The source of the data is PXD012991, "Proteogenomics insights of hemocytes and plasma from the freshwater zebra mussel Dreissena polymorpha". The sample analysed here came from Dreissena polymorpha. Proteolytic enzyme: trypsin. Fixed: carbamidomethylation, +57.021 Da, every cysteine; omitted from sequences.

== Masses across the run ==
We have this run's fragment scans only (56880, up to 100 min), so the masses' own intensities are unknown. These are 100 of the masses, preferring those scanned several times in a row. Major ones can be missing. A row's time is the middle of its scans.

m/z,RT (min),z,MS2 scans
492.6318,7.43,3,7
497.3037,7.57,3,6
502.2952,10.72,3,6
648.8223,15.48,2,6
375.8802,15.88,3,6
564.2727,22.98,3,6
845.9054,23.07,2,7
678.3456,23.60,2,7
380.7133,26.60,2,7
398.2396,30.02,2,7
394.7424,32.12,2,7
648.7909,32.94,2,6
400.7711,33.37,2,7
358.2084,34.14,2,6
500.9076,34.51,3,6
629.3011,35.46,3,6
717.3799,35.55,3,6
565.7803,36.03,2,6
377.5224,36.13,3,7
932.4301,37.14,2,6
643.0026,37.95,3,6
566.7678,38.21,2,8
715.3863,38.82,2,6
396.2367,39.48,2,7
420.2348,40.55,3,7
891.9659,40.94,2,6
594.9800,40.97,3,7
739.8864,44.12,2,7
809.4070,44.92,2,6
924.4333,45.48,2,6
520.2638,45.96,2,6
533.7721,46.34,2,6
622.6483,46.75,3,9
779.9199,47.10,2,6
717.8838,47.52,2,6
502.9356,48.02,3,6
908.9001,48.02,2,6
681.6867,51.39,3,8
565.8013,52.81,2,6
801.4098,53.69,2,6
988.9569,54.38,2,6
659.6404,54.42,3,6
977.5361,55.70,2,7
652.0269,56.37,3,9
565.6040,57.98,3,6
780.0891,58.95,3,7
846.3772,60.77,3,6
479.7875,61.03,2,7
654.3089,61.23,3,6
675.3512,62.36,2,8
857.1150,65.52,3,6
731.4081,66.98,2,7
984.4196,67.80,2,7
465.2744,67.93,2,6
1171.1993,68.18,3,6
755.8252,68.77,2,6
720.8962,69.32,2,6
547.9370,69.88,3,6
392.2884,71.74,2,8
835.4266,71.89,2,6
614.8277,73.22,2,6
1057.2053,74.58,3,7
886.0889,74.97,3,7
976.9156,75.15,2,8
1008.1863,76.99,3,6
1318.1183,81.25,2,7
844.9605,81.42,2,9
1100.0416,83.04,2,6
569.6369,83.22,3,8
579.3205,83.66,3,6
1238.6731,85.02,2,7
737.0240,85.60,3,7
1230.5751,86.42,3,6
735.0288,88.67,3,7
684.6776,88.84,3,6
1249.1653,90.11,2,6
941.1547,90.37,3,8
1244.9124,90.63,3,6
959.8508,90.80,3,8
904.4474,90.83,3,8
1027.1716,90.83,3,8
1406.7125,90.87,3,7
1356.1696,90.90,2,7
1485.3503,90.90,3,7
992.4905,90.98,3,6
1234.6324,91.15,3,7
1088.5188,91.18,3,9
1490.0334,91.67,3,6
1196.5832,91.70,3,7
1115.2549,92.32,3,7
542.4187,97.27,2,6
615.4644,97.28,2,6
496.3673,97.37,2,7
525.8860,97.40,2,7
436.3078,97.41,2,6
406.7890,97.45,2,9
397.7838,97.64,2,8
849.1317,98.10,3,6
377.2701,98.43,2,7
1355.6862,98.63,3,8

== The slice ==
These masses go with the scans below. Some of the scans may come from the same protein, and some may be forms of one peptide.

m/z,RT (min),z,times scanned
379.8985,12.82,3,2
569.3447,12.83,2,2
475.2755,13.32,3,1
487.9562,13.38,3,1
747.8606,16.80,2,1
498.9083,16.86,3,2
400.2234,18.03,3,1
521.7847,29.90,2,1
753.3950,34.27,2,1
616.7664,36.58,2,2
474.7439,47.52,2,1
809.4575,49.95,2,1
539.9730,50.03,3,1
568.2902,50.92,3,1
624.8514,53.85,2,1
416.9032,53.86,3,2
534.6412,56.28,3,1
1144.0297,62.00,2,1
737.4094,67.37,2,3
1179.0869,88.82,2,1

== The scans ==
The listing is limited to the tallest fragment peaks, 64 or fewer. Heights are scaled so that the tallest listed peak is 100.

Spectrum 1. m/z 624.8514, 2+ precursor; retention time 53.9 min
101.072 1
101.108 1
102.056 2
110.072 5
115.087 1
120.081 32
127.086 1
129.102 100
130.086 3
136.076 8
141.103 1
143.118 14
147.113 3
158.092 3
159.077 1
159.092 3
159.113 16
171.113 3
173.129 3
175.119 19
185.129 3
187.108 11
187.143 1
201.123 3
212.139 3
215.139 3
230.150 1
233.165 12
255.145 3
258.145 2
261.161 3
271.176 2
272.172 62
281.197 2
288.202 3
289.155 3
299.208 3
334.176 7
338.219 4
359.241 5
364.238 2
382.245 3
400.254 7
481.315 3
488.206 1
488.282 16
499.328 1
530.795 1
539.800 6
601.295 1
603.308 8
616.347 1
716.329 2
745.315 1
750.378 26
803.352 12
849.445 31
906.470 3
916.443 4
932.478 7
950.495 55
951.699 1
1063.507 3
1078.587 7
Putative peptide: GLKTVFDEAIR (high, 99%)
Source protein: Ras-related C3 botulinum toxin substrate 1 (DPMN_035436, A0A9D4MBW9)
Peak annotations:
101.072 1 n/a
101.108 1 Imm-K
102.056 2 Imm-E
110.072 5 n/a
115.087 1 n/a
120.081 32 Imm-F
127.086 1 n/a
129.102 100 n/a
130.086 3 n/a
136.076 8 n/a
141.103 1 n/a
143.118 14 a2
147.113 3 n/a
158.092 3 y1-NH3
159.077 1 n/a
159.092 3 n/a
159.113 16 n/a
171.113 3 b2
173.129 3 internal TV-CO
175.119 19 y1
185.129 3 internal AI
187.108 11 n/a
187.143 1 n/a
201.123 3 internal TV
212.139 3 internal KT-H2O
215.139 3 n/a
230.150 1 internal KT
233.165 12 n/a
255.145 3 n/a
258.145 2 n/a
261.161 3 n/a
271.176 2 y2-NH3
272.172 62 n/a
281.197 2 b3-H2O
288.202 3 y2
289.155 3 n/a
299.208 3 b3
334.176 7 n/a
338.219 4 n/a
359.241 5 y3
364.238 2 n/a
382.245 3 b4-H2O
400.254 7 b4
481.315 3 b5-H2O
488.206 1 n/a
488.282 16 y4
499.328 1 b5
530.795 1 y9-H2O^2
539.800 6 y9^2
601.295 1 n/a
603.308 8 y5
616.347 1 n/a
716.329 2 n/a
745.315 1 n/a
750.378 26 y6
803.352 12 n/a
849.445 31 y7
906.470 3 n/a
916.443 4 n/a
932.478 7 y8-H2O
950.495 55 y8
951.699 1 n/a
1063.507 3 n/a
1078.587 7 y9

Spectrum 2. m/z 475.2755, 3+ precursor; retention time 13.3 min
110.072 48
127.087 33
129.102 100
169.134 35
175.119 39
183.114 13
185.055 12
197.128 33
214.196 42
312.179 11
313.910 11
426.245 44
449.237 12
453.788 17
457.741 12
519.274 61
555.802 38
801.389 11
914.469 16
Putative peptide: KAIPVINTHHHR isolated at M+1 (high, 99%)
Source protein: PH domain-containing protein (DPMN_066641, A0A9D3YVV5)
Peak annotations:
110.072 48 Imm-H
127.087 33 n/a
129.102 100 n/a
169.134 35 n/a
175.119 39 y1
183.114 13 b2-NH3
185.055 12 n/a
197.128 33 b4-NH3^2
214.196 42 n/a
312.179 11 y2
313.910 11 n/a
426.245 44 n/a
449.237 12 y3
453.788 17 n/a
457.741 12 y7^2
519.274 61 n/a
555.802 38 y9^2
801.389 11 y6
914.469 16 y7

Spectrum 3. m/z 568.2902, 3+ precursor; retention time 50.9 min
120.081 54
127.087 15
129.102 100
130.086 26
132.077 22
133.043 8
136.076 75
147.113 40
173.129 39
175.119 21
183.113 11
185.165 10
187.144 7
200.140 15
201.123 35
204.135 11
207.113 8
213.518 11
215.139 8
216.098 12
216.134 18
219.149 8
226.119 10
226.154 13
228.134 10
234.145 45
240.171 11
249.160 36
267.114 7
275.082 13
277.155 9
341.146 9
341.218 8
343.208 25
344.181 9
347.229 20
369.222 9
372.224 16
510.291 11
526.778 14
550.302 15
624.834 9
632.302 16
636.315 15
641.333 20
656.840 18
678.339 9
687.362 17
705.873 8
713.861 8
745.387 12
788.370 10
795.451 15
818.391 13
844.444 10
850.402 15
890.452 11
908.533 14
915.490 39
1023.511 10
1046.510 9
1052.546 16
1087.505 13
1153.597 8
Putative peptide: IYAMATHGLLSSDAPR (high, 99%)
Source protein: Ribose-phosphate pyrophosphokinase N-terminal domain-containing protein (DPMN_034275, A0A9D4RJL4)
Peak annotations:
120.081 54 n/a
127.087 15 n/a
129.102 100 n/a
130.086 26 n/a
132.077 22 n/a
133.043 8 n/a
136.076 75 Imm-Y
147.113 40 n/a
173.129 39 n/a
175.119 21 y1
183.113 11 n/a
185.165 10 n/a
187.144 7 n/a
200.140 15 n/a
201.123 35 n/a
204.135 11 n/a
207.113 8 n/a
213.518 11 n/a
215.139 8 n/a
216.098 12 n/a
216.134 18 n/a
219.149 8 n/a
226.119 10 n/a
226.154 13 n/a
228.134 10 n/a
234.145 45 n/a
240.171 11 n/a
249.160 36 a2
267.114 7 n/a
275.082 13 n/a
277.155 9 b2
341.146 9 n/a
341.218 8 n/a
343.208 25 y3
344.181 9 n/a
347.229 20 n/a
369.222 9 n/a
372.224 16 n/a
510.291 11 n/a
526.778 14 y10^2
550.302 15 n/a
624.834 9 n/a
632.302 16 y6
636.315 15 n/a
641.333 20 n/a
656.840 18 n/a
678.339 9 y13^2
687.362 17 n/a
705.873 8 n/a
713.861 8 y14^2
745.387 12 y7
788.370 10 b7
795.451 15 n/a
818.391 13 n/a
844.444 10 n/a
850.402 15 n/a
890.452 11 n/a
908.533 14 n/a
915.490 39 y9
1023.511 10 n/a
1046.510 9 n/a
1052.546 16 y10
1087.505 13 n/a
1153.597 8 y11

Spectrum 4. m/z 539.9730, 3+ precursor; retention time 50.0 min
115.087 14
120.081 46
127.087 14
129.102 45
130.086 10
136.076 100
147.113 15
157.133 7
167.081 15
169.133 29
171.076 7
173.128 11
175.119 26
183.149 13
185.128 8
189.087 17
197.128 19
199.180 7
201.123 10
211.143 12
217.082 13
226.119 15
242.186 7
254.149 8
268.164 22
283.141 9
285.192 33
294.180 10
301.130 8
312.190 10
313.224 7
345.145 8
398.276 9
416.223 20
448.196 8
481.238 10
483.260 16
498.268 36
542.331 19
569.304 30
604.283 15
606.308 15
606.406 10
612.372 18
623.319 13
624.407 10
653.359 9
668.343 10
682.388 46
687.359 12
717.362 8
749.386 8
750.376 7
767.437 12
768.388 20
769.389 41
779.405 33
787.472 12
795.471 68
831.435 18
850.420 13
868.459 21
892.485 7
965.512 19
Putative peptide: KLAPLTYPQGLAM[Oxidation]AK (fairly high, 90%)
Source protein: Ras-related C3 botulinum toxin substrate 1 (DPMN_035436, A0A9D4MBW9)
Peak annotations:
115.087 14 n/a
120.081 46 n/a
127.087 14 n/a
129.102 45 y1-H2O
130.086 10 y1-NH3
136.076 100 Imm-Y
147.113 15 y1
157.133 7 n/a
167.081 15 n/a
169.133 29 n/a
171.076 7 n/a
173.128 11 n/a
175.119 26 n/a
183.149 13 n/a
185.128 8 n/a
189.087 17 n/a
197.128 19 b4-NH3^2
199.180 7 n/a
201.123 10 y2-NH3
211.143 12 n/a
217.082 13 n/a
226.119 15 n/a
242.186 7 b2
254.149 8 n/a
268.164 22 n/a
283.141 9 internal PQG
285.192 33 n/a
294.180 10 internal PLT-H2O
301.130 8 n/a
312.190 10 internal PLT
313.224 7 b3
345.145 8 n/a
398.276 9 n/a
416.223 20 y8^2
448.196 8 n/a
481.238 10 n/a
483.260 16 n/a
498.268 36 n/a
542.331 19 y6-CH4SO
569.304 30 n/a
604.283 15 n/a
606.308 15 n/a
606.406 10 n/a
612.372 18 n/a
623.319 13 n/a
624.407 10 b6
653.359 9 n/a
668.343 10 n/a
682.388 46 n/a
687.359 12 n/a
717.362 8 y7-NH3
749.386 8 n/a
750.376 7 n/a
767.437 12 y8-CH4SO
768.388 20 n/a
769.389 41 n/a
779.405 33 n/a
787.472 12 b7
795.471 68 n/a
831.435 18 y8
850.420 13 n/a
868.459 21 n/a
892.485 7 n/a
965.512 19 n/a

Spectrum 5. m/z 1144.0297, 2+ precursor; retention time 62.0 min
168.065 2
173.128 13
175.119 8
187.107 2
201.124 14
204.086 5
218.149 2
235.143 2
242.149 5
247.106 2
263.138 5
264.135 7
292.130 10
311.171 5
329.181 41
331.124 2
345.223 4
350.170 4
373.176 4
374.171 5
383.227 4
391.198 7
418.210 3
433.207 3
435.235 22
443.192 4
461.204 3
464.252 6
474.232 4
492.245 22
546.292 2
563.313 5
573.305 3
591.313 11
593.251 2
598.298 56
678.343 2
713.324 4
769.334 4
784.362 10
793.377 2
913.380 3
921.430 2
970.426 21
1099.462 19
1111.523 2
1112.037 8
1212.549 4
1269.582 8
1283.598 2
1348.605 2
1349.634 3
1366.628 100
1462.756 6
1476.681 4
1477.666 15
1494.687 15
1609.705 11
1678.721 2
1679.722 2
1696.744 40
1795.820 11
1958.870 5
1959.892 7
Putative peptide: SLQYVSDQPGIEGEADYPYR (high, 99%)
Source protein: Cathepsin L (DPMN_045335, A0A9D4D622)
Peak annotations:
168.065 2 n/a
173.128 13 a2
175.119 8 y1
187.107 2 internal VS
201.124 14 b2
204.086 5 n/a
218.149 2 n/a
235.143 2 internal YV-CO
242.149 5 internal LQ
247.106 2 n/a
263.138 5 internal YV
264.135 7 internal QY-CO
292.130 10 internal QY
311.171 5 b3-H2O
329.181 41 b3
331.124 2 internal SDQ
345.223 4 n/a
350.170 4 internal YVS
373.176 4 n/a
374.171 5 n/a
383.227 4 n/a
391.198 7 internal QYV
418.210 3 y3-NH3
433.207 3 n/a
435.235 22 y3
443.192 4 n/a
461.204 3 n/a
464.252 6 a4
474.232 4 b4-H2O
492.245 22 b4
546.292 2 n/a
563.313 5 n/a
573.305 3 b5-H2O
591.313 11 b5
593.251 2 n/a
598.298 56 y4
678.343 2 b6
713.324 4 y5
769.334 4 n/a
784.362 10 y6
793.377 2 b7
913.380 3 n/a
921.430 2 b8
970.426 21 y8
1099.462 19 y9
1111.523 2 n/a
1112.037 8 n/a
1212.549 4 y10
1269.582 8 y11
1283.598 2 n/a
1348.605 2 y12-H2O
1349.634 3 n/a
1366.628 100 y12
1462.756 6 n/a
1476.681 4 y13-H2O
1477.666 15 y13-NH3
1494.687 15 y13
1609.705 11 y14
1678.721 2 y15-H2O
1679.722 2 y15-NH3
1696.744 40 y15
1795.820 11 y16
1958.870 5 y17
1959.892 7 n/a

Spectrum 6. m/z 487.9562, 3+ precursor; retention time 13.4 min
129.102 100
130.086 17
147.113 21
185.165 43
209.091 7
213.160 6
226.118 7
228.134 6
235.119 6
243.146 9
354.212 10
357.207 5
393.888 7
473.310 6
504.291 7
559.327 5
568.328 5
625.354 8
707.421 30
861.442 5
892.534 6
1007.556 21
Putative peptide: no reliable match

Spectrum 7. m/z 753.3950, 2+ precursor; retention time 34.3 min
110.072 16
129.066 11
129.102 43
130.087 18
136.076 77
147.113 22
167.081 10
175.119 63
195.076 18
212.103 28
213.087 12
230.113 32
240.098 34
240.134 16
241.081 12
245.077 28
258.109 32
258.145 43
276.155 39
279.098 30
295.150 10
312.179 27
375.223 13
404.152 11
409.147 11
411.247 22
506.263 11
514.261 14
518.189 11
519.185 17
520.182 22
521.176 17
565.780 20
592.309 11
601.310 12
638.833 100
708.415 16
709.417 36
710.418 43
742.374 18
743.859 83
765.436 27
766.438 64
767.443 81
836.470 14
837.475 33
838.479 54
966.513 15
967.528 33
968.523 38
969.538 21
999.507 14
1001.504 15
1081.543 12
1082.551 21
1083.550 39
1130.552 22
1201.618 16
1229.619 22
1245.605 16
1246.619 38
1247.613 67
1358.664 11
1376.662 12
Putative peptide: LDLREDKEMVEK isolated at M+1 (fairly high, 90%)
Source protein: Ras-related C3 botulinum toxin substrate 1 (DPMN_035436, A0A9D4MBW9)
Peak annotations:
110.072 16 n/a
129.066 11 n/a
129.102 43 y1-H2O
130.087 18 y1-NH3
136.076 77 n/a
147.113 22 y1
167.081 10 n/a
175.119 63 n/a
195.076 18 n/a
212.103 28 n/a
213.087 12 n/a
230.113 32 n/a
240.098 34 n/a
240.134 16 n/a
241.081 12 n/a
245.077 28 n/a
258.109 32 n/a
258.145 43 y2-H2O
276.155 39 y2
279.098 30 n/a
295.150 10 n/a
312.179 27 n/a
375.223 13 y3
404.152 11 n/a
409.147 11 n/a
411.247 22 n/a
506.263 11 y4
514.261 14 n/a
518.189 11 n/a
519.185 17 n/a
520.182 22 n/a
521.176 17 n/a
565.780 20 b9^2
592.309 11 n/a
601.310 12 n/a
638.833 100 y10^2
708.415 16 n/a
709.417 36 n/a
710.418 43 n/a
742.374 18 b6
743.859 83 n/a
765.436 27 n/a
766.438 64 n/a
767.443 81 n/a
836.470 14 n/a
837.475 33 n/a
838.479 54 n/a
966.513 15 n/a
967.528 33 n/a
968.523 38 n/a
969.538 21 n/a
999.507 14 b8
1001.504 15 n/a
1081.543 12 n/a
1082.551 21 n/a
1083.550 39 n/a
1130.552 22 b9
1201.618 16 a10
1229.619 22 b10
1245.605 16 n/a
1246.619 38 n/a
1247.613 67 n/a
1358.664 11 b11
1376.662 12 n/a

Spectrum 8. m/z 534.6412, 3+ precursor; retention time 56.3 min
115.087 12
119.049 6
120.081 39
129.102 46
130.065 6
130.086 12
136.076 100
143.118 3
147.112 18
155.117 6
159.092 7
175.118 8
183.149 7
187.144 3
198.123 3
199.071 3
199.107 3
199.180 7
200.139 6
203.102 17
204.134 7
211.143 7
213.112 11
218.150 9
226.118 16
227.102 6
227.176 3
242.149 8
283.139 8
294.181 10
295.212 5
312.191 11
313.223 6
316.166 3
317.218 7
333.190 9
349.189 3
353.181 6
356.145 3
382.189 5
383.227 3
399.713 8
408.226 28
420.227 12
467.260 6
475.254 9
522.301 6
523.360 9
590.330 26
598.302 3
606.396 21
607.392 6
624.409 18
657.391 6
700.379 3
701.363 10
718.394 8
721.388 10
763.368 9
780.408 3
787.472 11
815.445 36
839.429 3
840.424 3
Against scan 4, this peptide measures about 16.00 Da lighter. Shared peaks include that scan's b3, b6, b7 and y1. Moved by the same mass, divided by the ion's charge: scan 4's y8 to 815.445, y8^2 to 408.226.
Putative peptide: KLAPLTYPQGLAMAK (high, 99%)
Source protein: Ras-related C3 botulinum toxin substrate 1 (DPMN_035436, A0A9D4MBW9)
Peak annotations:
115.087 12 n/a
119.049 6 n/a
120.081 39 n/a
129.102 46 y1-H2O
130.065 6 n/a
130.086 12 y1-NH3
136.076 100 Imm-Y
143.118 3 n/a
147.112 18 y1
155.117 6 n/a
159.092 7 n/a
175.118 8 n/a
183.149 7 internal PL-CO
187.144 3 n/a
198.123 3 internal PQ-CO
199.071 3 n/a
199.107 3 n/a
199.180 7 n/a
200.139 6 y2-H2O
203.102 17 n/a
204.134 7 n/a
211.143 7 internal PL
213.112 11 n/a
218.150 9 y2
226.118 16 internal PQ
227.102 6 n/a
227.176 3 n/a
242.149 8 internal GLA
283.139 8 internal PQG
294.181 10 internal PLT-H2O
295.212 5 b3-H2O
312.191 11 internal PLT
313.223 6 b3
316.166 3 n/a
317.218 7 n/a
333.190 9 n/a
349.189 3 y3
353.181 6 n/a
356.145 3 n/a
382.189 5 n/a
383.227 3 internal APLT
399.713 8 y8-NH3^2
408.226 28 y8^2
420.227 12 y4
467.260 6 internal PQGLA
475.254 9 internal PLTY
522.301 6 n/a
523.360 9 b5
590.330 26 y6
598.302 3 internal PQGLAM
606.396 21 b6-H2O
607.392 6 n/a
624.409 18 b6
657.391 6 n/a
700.379 3 n/a
701.363 10 y7-NH3
718.394 8 y7
721.388 10 n/a
763.368 9 n/a
780.408 3 n/a
787.472 11 b7
815.445 36 y8
839.429 3 n/a
840.424 3 n/a

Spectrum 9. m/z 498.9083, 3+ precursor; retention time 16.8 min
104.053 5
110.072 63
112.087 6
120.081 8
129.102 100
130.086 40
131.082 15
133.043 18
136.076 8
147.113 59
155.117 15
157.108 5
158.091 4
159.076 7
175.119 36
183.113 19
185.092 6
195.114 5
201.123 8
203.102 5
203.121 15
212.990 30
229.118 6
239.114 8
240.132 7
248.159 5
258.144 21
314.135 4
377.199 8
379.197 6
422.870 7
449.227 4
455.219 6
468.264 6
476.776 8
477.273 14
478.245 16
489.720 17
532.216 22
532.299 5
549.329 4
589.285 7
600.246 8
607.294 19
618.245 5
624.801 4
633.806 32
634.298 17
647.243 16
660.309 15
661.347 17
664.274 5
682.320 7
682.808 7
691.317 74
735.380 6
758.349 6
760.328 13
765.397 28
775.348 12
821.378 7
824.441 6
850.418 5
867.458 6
Putative peptide: LDMREDKETTEK (high, 99%)
Source protein: a variant or close relative of Ras-related C3 botulinum toxin substrate 1 (DPMN_035436, A0A9D4MBW9)
Peak annotations:
104.053 5 Imm-M
110.072 63 n/a
112.087 6 Imm-R-NH3
120.081 8 n/a
129.102 100 y1-H2O
130.086 40 y1-NH3
131.082 15 n/a
133.043 18 n/a
136.076 8 n/a
147.113 59 y1
155.117 15 n/a
157.108 5 n/a
158.091 4 n/a
159.076 7 n/a
175.119 36 n/a
183.113 19 n/a
185.092 6 n/a
195.114 5 n/a
201.123 8 a2
203.102 5 n/a
203.121 15 n/a
212.990 30 n/a
229.118 6 b2
239.114 8 n/a
240.132 7 n/a
248.159 5 n/a
258.144 21 y2-H2O
314.135 4 n/a
377.199 8 y3
379.197 6 n/a
422.870 7 y10^3
449.227 4 n/a
455.219 6 n/a
468.264 6 n/a
476.776 8 n/a
477.273 14 n/a
478.245 16 y4
489.720 17 n/a
532.216 22 internal DMRE
532.299 5 n/a
549.329 4 n/a
589.285 7 y5-H2O
600.246 8 n/a
607.294 19 y5
618.245 5 n/a
624.801 4 y10-H2O^2
633.806 32 y10^2
634.298 17 n/a
647.243 16 n/a
660.309 15 n/a
661.347 17 n/a
664.274 5 n/a
682.320 7 y11-H2O^2
682.808 7 y11-NH3^2
691.317 74 y11^2
735.380 6 y6
758.349 6 n/a
760.328 13 b6
765.397 28 n/a
775.348 12 n/a
821.378 7 n/a
824.441 6 n/a
850.418 5 y7
867.458 6 n/a

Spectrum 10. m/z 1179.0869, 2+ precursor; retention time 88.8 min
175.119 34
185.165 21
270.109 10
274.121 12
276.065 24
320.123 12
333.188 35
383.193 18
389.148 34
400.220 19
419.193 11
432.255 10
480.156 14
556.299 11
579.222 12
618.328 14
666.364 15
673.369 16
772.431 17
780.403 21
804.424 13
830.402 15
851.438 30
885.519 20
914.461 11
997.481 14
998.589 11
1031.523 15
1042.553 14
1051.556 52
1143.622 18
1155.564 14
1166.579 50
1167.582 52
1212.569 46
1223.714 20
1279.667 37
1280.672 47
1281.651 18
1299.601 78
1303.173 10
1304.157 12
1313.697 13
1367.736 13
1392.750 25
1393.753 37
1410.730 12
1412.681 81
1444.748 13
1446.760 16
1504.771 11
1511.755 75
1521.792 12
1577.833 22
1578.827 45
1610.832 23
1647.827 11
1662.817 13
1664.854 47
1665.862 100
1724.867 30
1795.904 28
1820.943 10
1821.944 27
Putative peptide: ICDFGVSGQLIDSLANSFVGTR isolated at M+1 (fairly high, 95%)
Source protein: mitogen-activated protein kinase kinase (DPMN_110400, A0A9D4KBZ0)
Peak annotations:
175.119 34 y1
185.165 21 n/a
270.109 10 n/a
274.121 12 b2
276.065 24 n/a
320.123 12 internal DFG
333.188 35 y3
383.193 18 n/a
389.148 34 b3
400.220 19 n/a
419.193 11 internal DFGV
432.255 10 y4
480.156 14 internal CDFG
556.299 11 n/a
579.222 12 n/a
618.328 14 n/a
666.364 15 y6
673.369 16 n/a
772.431 17 n/a
780.403 21 y7
804.424 13 n/a
830.402 15 n/a
851.438 30 y8
885.519 20 n/a
914.461 11 n/a
997.481 14 n/a
998.589 11 n/a
1031.523 15 n/a
1042.553 14 n/a
1051.556 52 y10
1143.622 18 n/a
1155.564 14 n/a
1166.579 50 y11
1167.582 52 y11 13C
1212.569 46 n/a
1223.714 20 n/a
1279.667 37 y12
1280.672 47 y12 13C
1281.651 18 n/a
1299.601 78 n/a
1303.173 10 n/a
1304.157 12 n/a
1313.697 13 n/a
1367.736 13 n/a
1392.750 25 y13
1393.753 37 y13 13C
1410.730 12 n/a
1412.681 81 n/a
1444.748 13 n/a
1446.760 16 n/a
1504.771 11 n/a
1511.755 75 n/a
1521.792 12 n/a
1577.833 22 y15
1578.827 45 y15 13C
1610.832 23 n/a
1647.827 11 y16-NH3
1662.817 13 n/a
1664.854 47 y16
1665.862 100 y16 13C
1724.867 30 n/a
1795.904 28 n/a
1820.943 10 y18
1821.944 27 y18 13C

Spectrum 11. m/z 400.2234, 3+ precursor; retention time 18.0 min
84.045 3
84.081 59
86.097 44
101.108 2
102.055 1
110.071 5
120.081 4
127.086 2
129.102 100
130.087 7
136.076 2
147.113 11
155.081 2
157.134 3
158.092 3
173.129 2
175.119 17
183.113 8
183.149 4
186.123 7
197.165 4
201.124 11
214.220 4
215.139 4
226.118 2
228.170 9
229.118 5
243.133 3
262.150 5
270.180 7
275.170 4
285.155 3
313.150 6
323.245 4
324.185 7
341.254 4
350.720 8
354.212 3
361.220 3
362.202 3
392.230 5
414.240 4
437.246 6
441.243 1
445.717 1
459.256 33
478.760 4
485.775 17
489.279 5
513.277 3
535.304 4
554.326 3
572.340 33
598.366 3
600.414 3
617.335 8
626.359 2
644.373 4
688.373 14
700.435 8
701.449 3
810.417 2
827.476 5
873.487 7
Putative peptide: IDPGKAQQVSR (high, 99%)
Source protein: Uncharacterized protein (DPMN_163157, A0A9D4IU62)
Peak annotations:
84.045 3 Imm-Q-NH3
84.081 59 Imm-K-NH3
86.097 44 Imm-L/I
101.108 2 Imm-K
102.055 1 n/a
110.071 5 n/a
120.081 4 n/a
127.086 2 n/a
129.102 100 n/a
130.087 7 n/a
136.076 2 n/a
147.113 11 n/a
155.081 2 n/a
157.134 3 n/a
158.092 3 y1-NH3
173.129 2 n/a
175.119 17 y1
183.113 8 n/a
183.149 4 n/a
186.123 7 n/a
197.165 4 n/a
201.124 11 a2
214.220 4 n/a
215.139 4 n/a
226.118 2 n/a
228.170 9 n/a
229.118 5 b2
243.133 3 n/a
262.150 5 y2
270.180 7 n/a
275.170 4 n/a
285.155 3 n/a
313.150 6 n/a
323.245 4 n/a
324.185 7 y9^3
341.254 4 n/a
350.720 8 n/a
354.212 3 internal PGKA
361.220 3 y3
362.202 3 n/a
392.230 5 n/a
414.240 4 n/a
437.246 6 y8^2
441.243 1 n/a
445.717 1 n/a
459.256 33 n/a
478.760 4 n/a
485.775 17 y9^2
489.279 5 y4
513.277 3 n/a
535.304 4 n/a
554.326 3 n/a
572.340 33 n/a
598.366 3 n/a
600.414 3 n/a
617.335 8 y5
626.359 2 n/a
644.373 4 n/a
688.373 14 y6
700.435 8 n/a
701.449 3 n/a
810.417 2 n/a
827.476 5 n/a
873.487 7 y8
Likely also present: VKLPSGAK, 2+, precursor 400.26. Ions: 147.113 [y1] | 228.170 [b2] | 275.170 [y3] | 341.254 [b3] | 362.202 [y4] | 459.256 [y5] | 572.340 [y6] | 700.435 [y7]

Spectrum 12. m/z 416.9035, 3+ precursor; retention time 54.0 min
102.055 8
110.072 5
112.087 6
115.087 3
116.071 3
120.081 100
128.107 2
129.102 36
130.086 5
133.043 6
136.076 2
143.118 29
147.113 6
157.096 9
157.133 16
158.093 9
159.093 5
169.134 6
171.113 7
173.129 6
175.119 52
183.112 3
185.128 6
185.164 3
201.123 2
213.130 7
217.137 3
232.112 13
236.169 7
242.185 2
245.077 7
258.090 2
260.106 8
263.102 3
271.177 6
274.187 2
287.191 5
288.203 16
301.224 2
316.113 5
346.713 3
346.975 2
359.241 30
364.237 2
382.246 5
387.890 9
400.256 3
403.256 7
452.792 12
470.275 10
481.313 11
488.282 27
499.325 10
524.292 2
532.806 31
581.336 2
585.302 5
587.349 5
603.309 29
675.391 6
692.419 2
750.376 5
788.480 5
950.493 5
The same neutral mass as scan 1, at another charge and at about the same time. Recurring here: scan 1's b5, y1, y2, y3, y4, y5, y6 and y8.
Putative peptide: GLKTVFDEAIR (high, 99%)
Source protein: Ras-related C3 botulinum toxin substrate 1 (DPMN_035436, A0A9D4MBW9)
Peak annotations:
102.055 8 Imm-E
110.072 5 n/a
112.087 6 Imm-R-NH3
115.087 3 n/a
116.071 3 n/a
120.081 100 Imm-F
128.107 2 n/a
129.102 36 n/a
130.086 5 n/a
133.043 6 n/a
136.076 2 n/a
143.118 29 a2
147.113 6 n/a
157.096 9 n/a
157.133 16 internal AI-CO
158.093 9 y1-NH3
159.093 5 n/a
169.134 6 n/a
171.113 7 b2
173.129 6 internal TV-CO
175.119 52 y1
183.112 3 internal TV-H2O
185.128 6 internal AI
185.164 3 n/a
201.123 2 internal TV
213.130 7 n/a
217.137 3 n/a
232.112 13 n/a
236.169 7 n/a
242.185 2 internal LK
245.077 7 internal DE
258.090 2 n/a
260.106 8 n/a
263.102 3 internal FD
271.177 6 y2-NH3
274.187 2 n/a
287.191 5 n/a
288.203 16 y2
301.224 2 n/a
316.113 5 internal DEA
346.713 3 n/a
346.975 2 n/a
359.241 30 y3
364.237 2 n/a
382.246 5 b4-H2O
387.890 9 n/a
400.256 3 b4
403.256 7 n/a
452.792 12 n/a
470.275 10 y4-H2O
481.313 11 b5-H2O
488.282 27 y4
499.325 10 b5
524.292 2 n/a
532.806 31 n/a
581.336 2 n/a
585.302 5 y5-H2O
587.349 5 n/a
603.309 29 y5
675.391 6 n/a
692.419 2 n/a
750.376 5 y6
788.480 5 n/a
950.493 5 y8

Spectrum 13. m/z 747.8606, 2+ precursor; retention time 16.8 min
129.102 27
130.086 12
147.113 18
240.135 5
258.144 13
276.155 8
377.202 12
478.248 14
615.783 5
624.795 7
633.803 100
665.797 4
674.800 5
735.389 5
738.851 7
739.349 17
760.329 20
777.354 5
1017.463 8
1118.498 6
The same neutral mass as scan 9, at another charge and at about the same time. Shared peaks include scan 9's b6, y1, y3, y4, y6 and y10^2.
Putative peptide: LDMREDKETTEK (high, 99%)
Source protein: a variant or close relative of Ras-related C3 botulinum toxin substrate 1 (DPMN_035436, A0A9D4MBW9)
Peak annotations:
129.102 27 y1-H2O
130.086 12 y1-NH3
147.113 18 y1
240.135 5 n/a
258.144 13 y2-H2O
276.155 8 y2
377.202 12 y3
478.248 14 y4
615.783 5 n/a
624.795 7 y10-H2O^2
633.803 100 y10^2
665.797 4 b11-H2O^2
674.800 5 b11^2
735.389 5 y6
738.851 7 parent-H2O^2
739.349 17 parent-NH3^2
760.329 20 b6
777.354 5 n/a
1017.463 8 b8
1118.498 6 b9

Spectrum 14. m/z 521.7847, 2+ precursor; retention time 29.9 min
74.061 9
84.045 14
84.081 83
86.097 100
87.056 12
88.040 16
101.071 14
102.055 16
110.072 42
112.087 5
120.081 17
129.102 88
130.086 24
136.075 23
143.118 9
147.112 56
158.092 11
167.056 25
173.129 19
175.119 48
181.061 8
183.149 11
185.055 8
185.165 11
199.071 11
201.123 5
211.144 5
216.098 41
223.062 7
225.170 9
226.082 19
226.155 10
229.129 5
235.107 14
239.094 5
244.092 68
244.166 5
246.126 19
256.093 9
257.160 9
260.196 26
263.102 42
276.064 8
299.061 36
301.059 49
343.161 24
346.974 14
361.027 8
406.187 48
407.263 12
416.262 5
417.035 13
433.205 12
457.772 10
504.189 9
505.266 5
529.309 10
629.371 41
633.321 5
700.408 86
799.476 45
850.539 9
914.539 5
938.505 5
Putative peptide: NEVAGGVIQR (high, 99%)
Source protein: PH domain-containing protein (DPMN_066641, A0A9D3YVV5)
Peak annotations:
74.061 9 n/a
84.045 14 Imm-E-H2O
84.081 83 n/a
86.097 100 Imm-L/I
87.056 12 a1
88.040 16 n/a
101.071 14 Imm-Q
102.055 16 Imm-E
110.072 42 n/a
112.087 5 Imm-R-NH3
120.081 17 n/a
129.102 88 n/a
130.086 24 n/a
136.075 23 n/a
143.118 9 n/a
147.112 56 n/a
158.092 11 y1-NH3
167.056 25 n/a
173.129 19 n/a
175.119 48 y1
181.061 8 n/a
183.149 11 n/a
185.055 8 n/a
185.165 11 n/a
199.071 11 n/a
201.123 5 n/a
211.144 5 n/a
216.098 41 a2
223.062 7 n/a
225.170 9 n/a
226.082 19 b2-H2O
226.155 10 n/a
229.129 5 n/a
235.107 14 n/a
239.094 5 n/a
244.092 68 b2
244.166 5 n/a
246.126 19 n/a
256.093 9 n/a
257.160 9 n/a
260.196 26 n/a
263.102 42 n/a
276.064 8 n/a
299.061 36 n/a
301.059 49 n/a
343.161 24 b3
346.974 14 n/a
361.027 8 n/a
406.187 48 n/a
407.263 12 n/a
416.262 5 y3
417.035 13 n/a
433.205 12 n/a
457.772 10 n/a
504.189 9 n/a
505.266 5 n/a
529.309 10 n/a
629.371 41 y6
633.321 5 n/a
700.408 86 y7
799.476 45 y8
850.539 9 n/a
914.539 5 n/a
938.505 5 n/a

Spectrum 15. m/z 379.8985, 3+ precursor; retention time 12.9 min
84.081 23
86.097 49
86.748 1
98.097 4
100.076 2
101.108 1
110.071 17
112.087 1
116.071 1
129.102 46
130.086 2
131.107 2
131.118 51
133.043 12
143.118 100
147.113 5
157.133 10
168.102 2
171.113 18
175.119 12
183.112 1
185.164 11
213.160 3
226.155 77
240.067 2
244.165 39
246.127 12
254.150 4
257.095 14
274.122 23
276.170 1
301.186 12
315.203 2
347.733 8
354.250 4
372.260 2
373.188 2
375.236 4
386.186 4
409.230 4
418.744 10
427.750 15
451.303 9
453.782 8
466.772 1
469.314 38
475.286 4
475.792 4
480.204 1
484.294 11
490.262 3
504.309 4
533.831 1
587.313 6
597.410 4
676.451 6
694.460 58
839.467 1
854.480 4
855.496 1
Putative peptide: AVLCPKPKPK (high, 99%)
Source protein: Ras-related C3 botulinum toxin substrate 1 (DPMN_035436, A0A9D4MBW9)
Peak annotations:
84.081 23 Imm-K-NH3
86.097 49 Imm-L/I
86.748 1 n/a
98.097 4 n/a
100.076 2 n/a
101.108 1 Imm-K
110.071 17 n/a
112.087 1 n/a
116.071 1 n/a
129.102 46 y1-H2O
130.086 2 y1-NH3
131.107 2 n/a
131.118 51 n/a
133.043 12 Imm-C(cam)
143.118 100 a2
147.113 5 y1
157.133 10 n/a
168.102 2 n/a
171.113 18 b2
175.119 12 n/a
183.112 1 n/a
185.164 11 internal VL-CO
213.160 3 internal VL
226.155 77 y2-H2O
240.067 2 n/a
244.165 39 y2
246.127 12 internal LC-CO
254.150 4 n/a
257.095 14 n/a
274.122 23 internal LC
276.170 1 n/a
301.186 12 n/a
315.203 2 n/a
347.733 8 y6^2
354.250 4 y3-H2O
372.260 2 y3
373.188 2 internal VLC
375.236 4 n/a
386.186 4 internal CPK
409.230 4 n/a
418.744 10 n/a
427.750 15 y7^2
451.303 9 y4-H2O
453.782 8 n/a
466.772 1 n/a
469.314 38 y4
475.286 4 n/a
475.792 4 n/a
480.204 1 n/a
484.294 11 y8^2
490.262 3 n/a
504.309 4 n/a
533.831 1 y9^2
587.313 6 n/a
597.410 4 y5
676.451 6 n/a
694.460 58 y6
839.467 1 n/a
854.480 4 y7
855.496 1 n/a

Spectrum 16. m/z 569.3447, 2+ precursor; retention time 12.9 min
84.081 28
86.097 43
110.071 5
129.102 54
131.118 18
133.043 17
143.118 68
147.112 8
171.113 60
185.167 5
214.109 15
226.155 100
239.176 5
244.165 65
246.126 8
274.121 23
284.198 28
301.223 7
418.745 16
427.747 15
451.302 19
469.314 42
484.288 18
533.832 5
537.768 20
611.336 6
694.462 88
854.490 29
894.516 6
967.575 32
Same neutral mass as scan 15, in a different charge state and at about the same time. The peaks in common include scan 15's y1, y2, y4, y6, y7, y7^2, y8^2 and y9^2.
Putative peptide: AVLCPKPKPK (high, 99%)
Source protein: Ras-related C3 botulinum toxin substrate 1 (DPMN_035436, A0A9D4MBW9)
Peak annotations:
84.081 28 Imm-K-NH3
86.097 43 Imm-L/I
110.071 5 n/a
129.102 54 y1-H2O
131.118 18 n/a
133.043 17 Imm-C(cam)
143.118 68 a2
147.112 8 y1
171.113 60 b2
185.167 5 n/a
214.109 15 n/a
226.155 100 y2-H2O
239.176 5 n/a
244.165 65 y2
246.126 8 internal LC-CO
274.121 23 internal LC
284.198 28 b3
301.223 7 n/a
418.745 16 n/a
427.747 15 y7^2
451.302 19 y4-H2O
469.314 42 y4
484.288 18 y8^2
533.832 5 y9^2
537.768 20 n/a
611.336 6 n/a
694.462 88 y6
854.490 29 y7
894.516 6 b8
967.575 32 y8

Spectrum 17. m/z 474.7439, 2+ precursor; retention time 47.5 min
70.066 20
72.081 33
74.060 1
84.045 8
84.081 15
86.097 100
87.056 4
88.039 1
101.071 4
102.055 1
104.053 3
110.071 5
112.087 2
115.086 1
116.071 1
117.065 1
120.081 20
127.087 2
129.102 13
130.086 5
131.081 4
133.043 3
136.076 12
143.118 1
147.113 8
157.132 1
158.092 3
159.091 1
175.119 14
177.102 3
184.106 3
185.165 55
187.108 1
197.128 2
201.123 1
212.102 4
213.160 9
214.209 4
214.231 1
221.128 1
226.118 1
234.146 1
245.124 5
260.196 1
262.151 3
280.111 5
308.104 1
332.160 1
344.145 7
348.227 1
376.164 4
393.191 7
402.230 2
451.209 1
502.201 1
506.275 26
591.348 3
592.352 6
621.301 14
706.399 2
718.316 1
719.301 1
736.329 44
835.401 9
Putative peptide: LVDDLMSR (high, 99%)
Source protein: Mitochondria-eating protein C-terminal domain-containing protein (DPMN_116821, A0A9D4KNQ1)
Peak annotations:
70.066 20 n/a
72.081 33 Imm-V
74.060 1 n/a
84.045 8 n/a
84.081 15 n/a
86.097 100 Imm-L/I
87.056 4 n/a
88.039 1 Imm-D
101.071 4 n/a
102.055 1 n/a
104.053 3 Imm-M
110.071 5 n/a
112.087 2 Imm-R-NH3
115.086 1 n/a
116.071 1 n/a
117.065 1 n/a
120.081 20 n/a
127.087 2 n/a
129.102 13 n/a
130.086 5 n/a
131.081 4 n/a
133.043 3 n/a
136.076 12 n/a
143.118 1 n/a
147.113 8 n/a
157.132 1 n/a
158.092 3 y1-NH3
159.091 1 n/a
175.119 14 y1
177.102 3 n/a
184.106 3 n/a
185.165 55 a2
187.108 1 n/a
197.128 2 n/a
201.123 1 n/a
212.102 4 n/a
213.160 9 b2
214.209 4 n/a
214.231 1 n/a
221.128 1 n/a
226.118 1 n/a
234.146 1 n/a
245.124 5 y2-NH3
260.196 1 n/a
262.151 3 y2
280.111 5 n/a
308.104 1 n/a
332.160 1 n/a
344.145 7 internal DDL
348.227 1 n/a
376.164 4 y3-NH3
393.191 7 y3
402.230 2 n/a
451.209 1 n/a
502.201 1 n/a
506.275 26 y4
591.348 3 n/a
592.352 6 n/a
621.301 14 y5
706.399 2 n/a
718.316 1 y6-H2O
719.301 1 y6-NH3
736.329 44 y6
835.401 9 y7

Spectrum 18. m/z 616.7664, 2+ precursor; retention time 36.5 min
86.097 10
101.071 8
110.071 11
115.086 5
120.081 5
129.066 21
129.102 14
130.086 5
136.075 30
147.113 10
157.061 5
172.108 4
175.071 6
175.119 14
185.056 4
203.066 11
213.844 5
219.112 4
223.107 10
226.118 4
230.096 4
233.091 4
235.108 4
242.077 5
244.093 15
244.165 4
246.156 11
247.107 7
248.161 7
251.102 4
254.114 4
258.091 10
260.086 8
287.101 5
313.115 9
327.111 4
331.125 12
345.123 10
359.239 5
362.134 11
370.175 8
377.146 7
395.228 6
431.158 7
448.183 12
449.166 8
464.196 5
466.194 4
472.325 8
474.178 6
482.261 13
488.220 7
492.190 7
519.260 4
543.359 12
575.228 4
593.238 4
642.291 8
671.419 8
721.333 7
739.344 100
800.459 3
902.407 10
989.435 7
Putative peptide: AGDSYPCSFTK (high, 99%)
Source protein: Cathepsin L (DPMN_045335, A0A9D4D622)
Peak annotations:
86.097 10 n/a
101.071 8 a2
110.071 11 n/a
115.086 5 n/a
120.081 5 Imm-F
129.066 21 b2
129.102 14 y1-H2O
130.086 5 y1-NH3
136.075 30 Imm-Y
147.113 10 y1
157.061 5 n/a
172.108 4 n/a
175.071 6 internal DS-CO
175.119 14 n/a
185.056 4 internal DS-H2O
203.066 11 internal DS
213.844 5 n/a
219.112 4 n/a
223.107 10 internal SY-CO
226.118 4 n/a
230.096 4 internal PC-CO
233.091 4 internal SY-H2O
235.108 4 internal SF
242.077 5 internal GDS-H2O
244.093 15 b3
244.165 4 n/a
246.156 11 n/a
247.107 7 n/a
248.161 7 y2
251.102 4 internal SY
254.114 4 n/a
258.091 10 internal PC
260.086 8 internal GDS
287.101 5 n/a
313.115 9 b4-H2O
327.111 4 internal PCS-H2O
331.125 12 b4
345.123 10 internal PCS
359.239 5 n/a
362.134 11 n/a
370.175 8 y6^2
377.146 7 n/a
395.228 6 y3
431.158 7 n/a
448.183 12 n/a
449.166 8 n/a
464.196 5 n/a
466.194 4 n/a
472.325 8 n/a
474.178 6 n/a
482.261 13 y4
488.220 7 n/a
492.190 7 internal PCSF
519.260 4 n/a
543.359 12 n/a
575.228 4 n/a
593.238 4 internal PCSFT
642.291 8 y5
671.419 8 n/a
721.333 7 y6-H2O
739.344 100 y6
800.459 3 n/a
902.407 10 y7
989.435 7 y8

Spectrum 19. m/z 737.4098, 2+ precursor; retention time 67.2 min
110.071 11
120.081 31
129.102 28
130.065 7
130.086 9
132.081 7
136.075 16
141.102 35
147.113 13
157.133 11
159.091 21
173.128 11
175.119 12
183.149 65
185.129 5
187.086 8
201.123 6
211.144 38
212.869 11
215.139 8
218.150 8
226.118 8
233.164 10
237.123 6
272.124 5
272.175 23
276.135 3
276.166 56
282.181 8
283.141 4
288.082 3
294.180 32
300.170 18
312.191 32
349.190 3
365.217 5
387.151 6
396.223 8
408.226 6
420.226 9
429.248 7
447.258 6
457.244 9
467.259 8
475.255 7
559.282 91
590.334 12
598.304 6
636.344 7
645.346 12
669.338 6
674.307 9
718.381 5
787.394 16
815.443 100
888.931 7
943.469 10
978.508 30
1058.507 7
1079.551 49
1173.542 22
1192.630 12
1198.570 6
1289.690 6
Compared with scan 8, this peptide measures about 128.10 Da lighter. Shared peaks include that scan's y1, y2, y3, y4, y6, y8 and y8^2. Moved by the same mass: that scan's b3 to 185.129 (b2 here).
Putative peptide: LAPLTYPQGLAMAK (high, 99%)
Source protein: Ras-related C3 botulinum toxin substrate 1 (DPMN_035436, A0A9D4MBW9)
Peak annotations:
110.071 11 n/a
120.081 31 n/a
129.102 28 y1-H2O
130.065 7 n/a
130.086 9 y1-NH3
132.081 7 n/a
136.075 16 Imm-Y
141.102 35 n/a
147.113 13 y1
157.133 11 a2
159.091 21 n/a
173.128 11 n/a
175.119 12 n/a
183.149 65 n/a
185.129 5 b2
187.086 8 n/a
201.123 6 y2-NH3
211.144 38 n/a
212.869 11 n/a
215.139 8 n/a
218.150 8 y2
226.118 8 n/a
233.164 10 n/a
237.123 6 n/a
272.124 5 n/a
272.175 23 n/a
276.135 3 n/a
276.166 56 n/a
282.181 8 b3
283.141 4 internal PQG
288.082 3 n/a
294.180 32 internal PLT-H2O
300.170 18 n/a
312.191 32 internal PLT
349.190 3 y3
365.217 5 n/a
387.151 6 n/a
396.223 8 internal PQGL
408.226 6 y8^2
420.226 9 y4
429.248 7 n/a
447.258 6 n/a
457.244 9 n/a
467.259 8 internal PQGLA
475.255 7 internal PLTY
559.282 91 n/a
590.334 12 y6
598.304 6 internal PQGLAM
636.344 7 y12-H2O^2
645.346 12 y12^2
669.338 6 n/a
674.307 9 n/a
718.381 5 n/a
787.394 16 n/a
815.443 100 y8
888.931 7 n/a
943.469 10 n/a
978.508 30 y9
1058.507 7 n/a
1079.551 49 y10
1173.542 22 n/a
1192.630 12 y11
1198.570 6 n/a
1289.690 6 y12
Likely also present: LWDDGVIDPADTR, 2+, precursor 736.86. Ions: 175.119 [y1] | 276.166 [y2] | 300.170 [b2] | 559.282 [y5] | 674.307 [y6] | 787.394 [y7] | 1058.507 [y10] | 1173.542 [y11]

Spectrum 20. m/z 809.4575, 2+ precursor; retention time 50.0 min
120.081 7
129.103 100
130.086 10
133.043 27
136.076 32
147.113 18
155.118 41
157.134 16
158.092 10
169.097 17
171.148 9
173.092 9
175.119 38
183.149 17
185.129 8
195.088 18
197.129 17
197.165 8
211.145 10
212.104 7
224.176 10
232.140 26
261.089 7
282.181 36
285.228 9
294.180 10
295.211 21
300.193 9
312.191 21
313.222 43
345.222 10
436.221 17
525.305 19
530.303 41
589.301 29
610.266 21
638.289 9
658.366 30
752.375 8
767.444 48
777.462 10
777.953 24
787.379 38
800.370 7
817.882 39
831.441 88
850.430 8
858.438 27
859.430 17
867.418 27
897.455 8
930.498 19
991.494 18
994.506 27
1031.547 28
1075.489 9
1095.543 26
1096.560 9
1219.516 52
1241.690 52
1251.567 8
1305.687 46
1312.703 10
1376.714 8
Same neutral mass as scan 4, at another charge and at about the same time. The peaks in common include that scan's b3, y1 and y8.
Putative peptide: KLAPLTYPQGLAM[Oxidation]AK (high, 99%)
Source protein: Ras-related C3 botulinum toxin substrate 1 (DPMN_035436, A0A9D4MBW9)
Peak annotations:
120.081 7 n/a
129.103 100 y1-H2O
130.086 10 y1-NH3
133.043 27 n/a
136.076 32 Imm-Y
147.113 18 y1
155.118 41 n/a
157.134 16 n/a
158.092 10 n/a
169.097 17 n/a
171.148 9 n/a
173.092 9 n/a
175.119 38 n/a
183.149 17 n/a
185.129 8 n/a
195.088 18 n/a
197.129 17 n/a
197.165 8 n/a
211.145 10 n/a
212.104 7 n/a
224.176 10 b2-H2O
232.140 26 n/a
261.089 7 n/a
282.181 36 internal LAP
285.228 9 a3
294.180 10 internal PLT-H2O
295.211 21 b3-H2O
300.193 9 n/a
312.191 21 internal PLT
313.222 43 b3
345.222 10 n/a
436.221 17 y4
525.305 19 n/a
530.303 41 n/a
589.301 29 y6-NH3
610.266 21 n/a
638.289 9 n/a
658.366 30 n/a
752.375 8 n/a
767.444 48 y8-CH4SO
777.462 10 n/a
777.953 24 n/a
787.379 38 n/a
800.370 7 n/a
817.882 39 n/a
831.441 88 y8
850.430 8 n/a
858.438 27 n/a
859.430 17 n/a
867.418 27 n/a
897.455 8 n/a
930.498 19 y9-CH4SO
991.494 18 n/a
994.506 27 y9
1031.547 28 y10-CH4SO
1075.489 9 n/a
1095.543 26 y10
1096.560 9 n/a
1219.516 52 n/a
1241.690 52 y12-CH4SO
1251.567 8 n/a
1305.687 46 y12
1312.703 10 n/a
1376.714 8 y13

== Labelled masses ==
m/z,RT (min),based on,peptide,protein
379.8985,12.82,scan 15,AVLCPKPKPK,Ras-related C3 botulinum toxin substrate 1 (A0A9D4MBW9)
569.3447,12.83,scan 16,AVLCPKPKPK,Ras-related C3 botulinum toxin substrate 1 (A0A9D4MBW9)
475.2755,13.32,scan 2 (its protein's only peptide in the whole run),KAIPVINTHHHR isolated at M+1,PH domain-containing protein (A0A9D3YVV5) (rests on one peptide)
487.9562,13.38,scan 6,unlabelled,-
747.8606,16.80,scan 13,LDMREDKETTEK,a variant or close relative of Ras-related C3 botulinum toxin substrate 1 (A0A9D4MBW9)
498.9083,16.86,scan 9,LDMREDKETTEK,a variant or close relative of Ras-related C3 botulinum toxin substrate 1 (A0A9D4MBW9)
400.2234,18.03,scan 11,IDPGKAQQVSR,Uncharacterized protein (A0A9D4IU62)
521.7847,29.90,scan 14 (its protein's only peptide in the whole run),NEVAGGVIQR,PH domain-containing protein (A0A9D3YVV5) (rests on one peptide)
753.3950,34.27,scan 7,LDLREDKEMVEK isolated at M+1,Ras-related C3 botulinum toxin substrate 1 (A0A9D4MBW9)
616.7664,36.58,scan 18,AGDSYPCSFTK,Cathepsin L (A0A9D4D622)
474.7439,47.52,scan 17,LVDDLMSR,Mitochondria-eating protein C-terminal domain-containing protein (A0A9D4KNQ1)
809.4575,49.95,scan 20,KLAPLTYPQGLAM[Oxidation]AK,Ras-related C3 botulinum toxin substrate 1 (A0A9D4MBW9)
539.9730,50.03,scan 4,KLAPLTYPQGLAM[Oxidation]AK,Ras-related C3 botulinum toxin substrate 1 (A0A9D4MBW9)
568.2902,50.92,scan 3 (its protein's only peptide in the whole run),IYAMATHGLLSSDAPR,Ribose-phosphate pyrophosphokinase N-terminal domain-containing protein (A0A9D4RJL4) (rests on one peptide)
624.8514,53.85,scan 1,GLKTVFDEAIR,Ras-related C3 botulinum toxin substrate 1 (A0A9D4MBW9)
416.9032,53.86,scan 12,GLKTVFDEAIR,Ras-related C3 botulinum toxin substrate 1 (A0A9D4MBW9)
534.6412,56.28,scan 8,KLAPLTYPQGLAMAK,Ras-related C3 botulinum toxin substrate 1 (A0A9D4MBW9)
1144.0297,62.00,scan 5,SLQYVSDQPGIEGEADYPYR,Cathepsin L (A0A9D4D622)
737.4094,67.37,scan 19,LAPLTYPQGLAMAK,Ras-related C3 botulinum toxin substrate 1 (A0A9D4MBW9)
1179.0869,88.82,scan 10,ICDFGVSGQLIDSLANSFVGTR isolated at M+1,mitogen-activated protein kinase kinase (A0A9D4KBZ0)

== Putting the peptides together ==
- Scans 1, 4, 7, 8, 9, 12, 13, 15, 16, 19 and 20: 6 peptides of Ras-related C3 botulinum toxin substrate 1 (DPMN_035436, A0A9D4MBW9) or of its close relatives.
- Scans 2 and 14: 2 peptides of PH domain-containing protein (DPMN_066641, A0A9D3YVV5). These scans cover residues 64-73 and 147-158 of its 256 residues.
- Scans 5 and 18: 2 peptides of Cathepsin L (DPMN_045335, A0A9D4D622). These scans cover residues 224-254 of its 367 residues.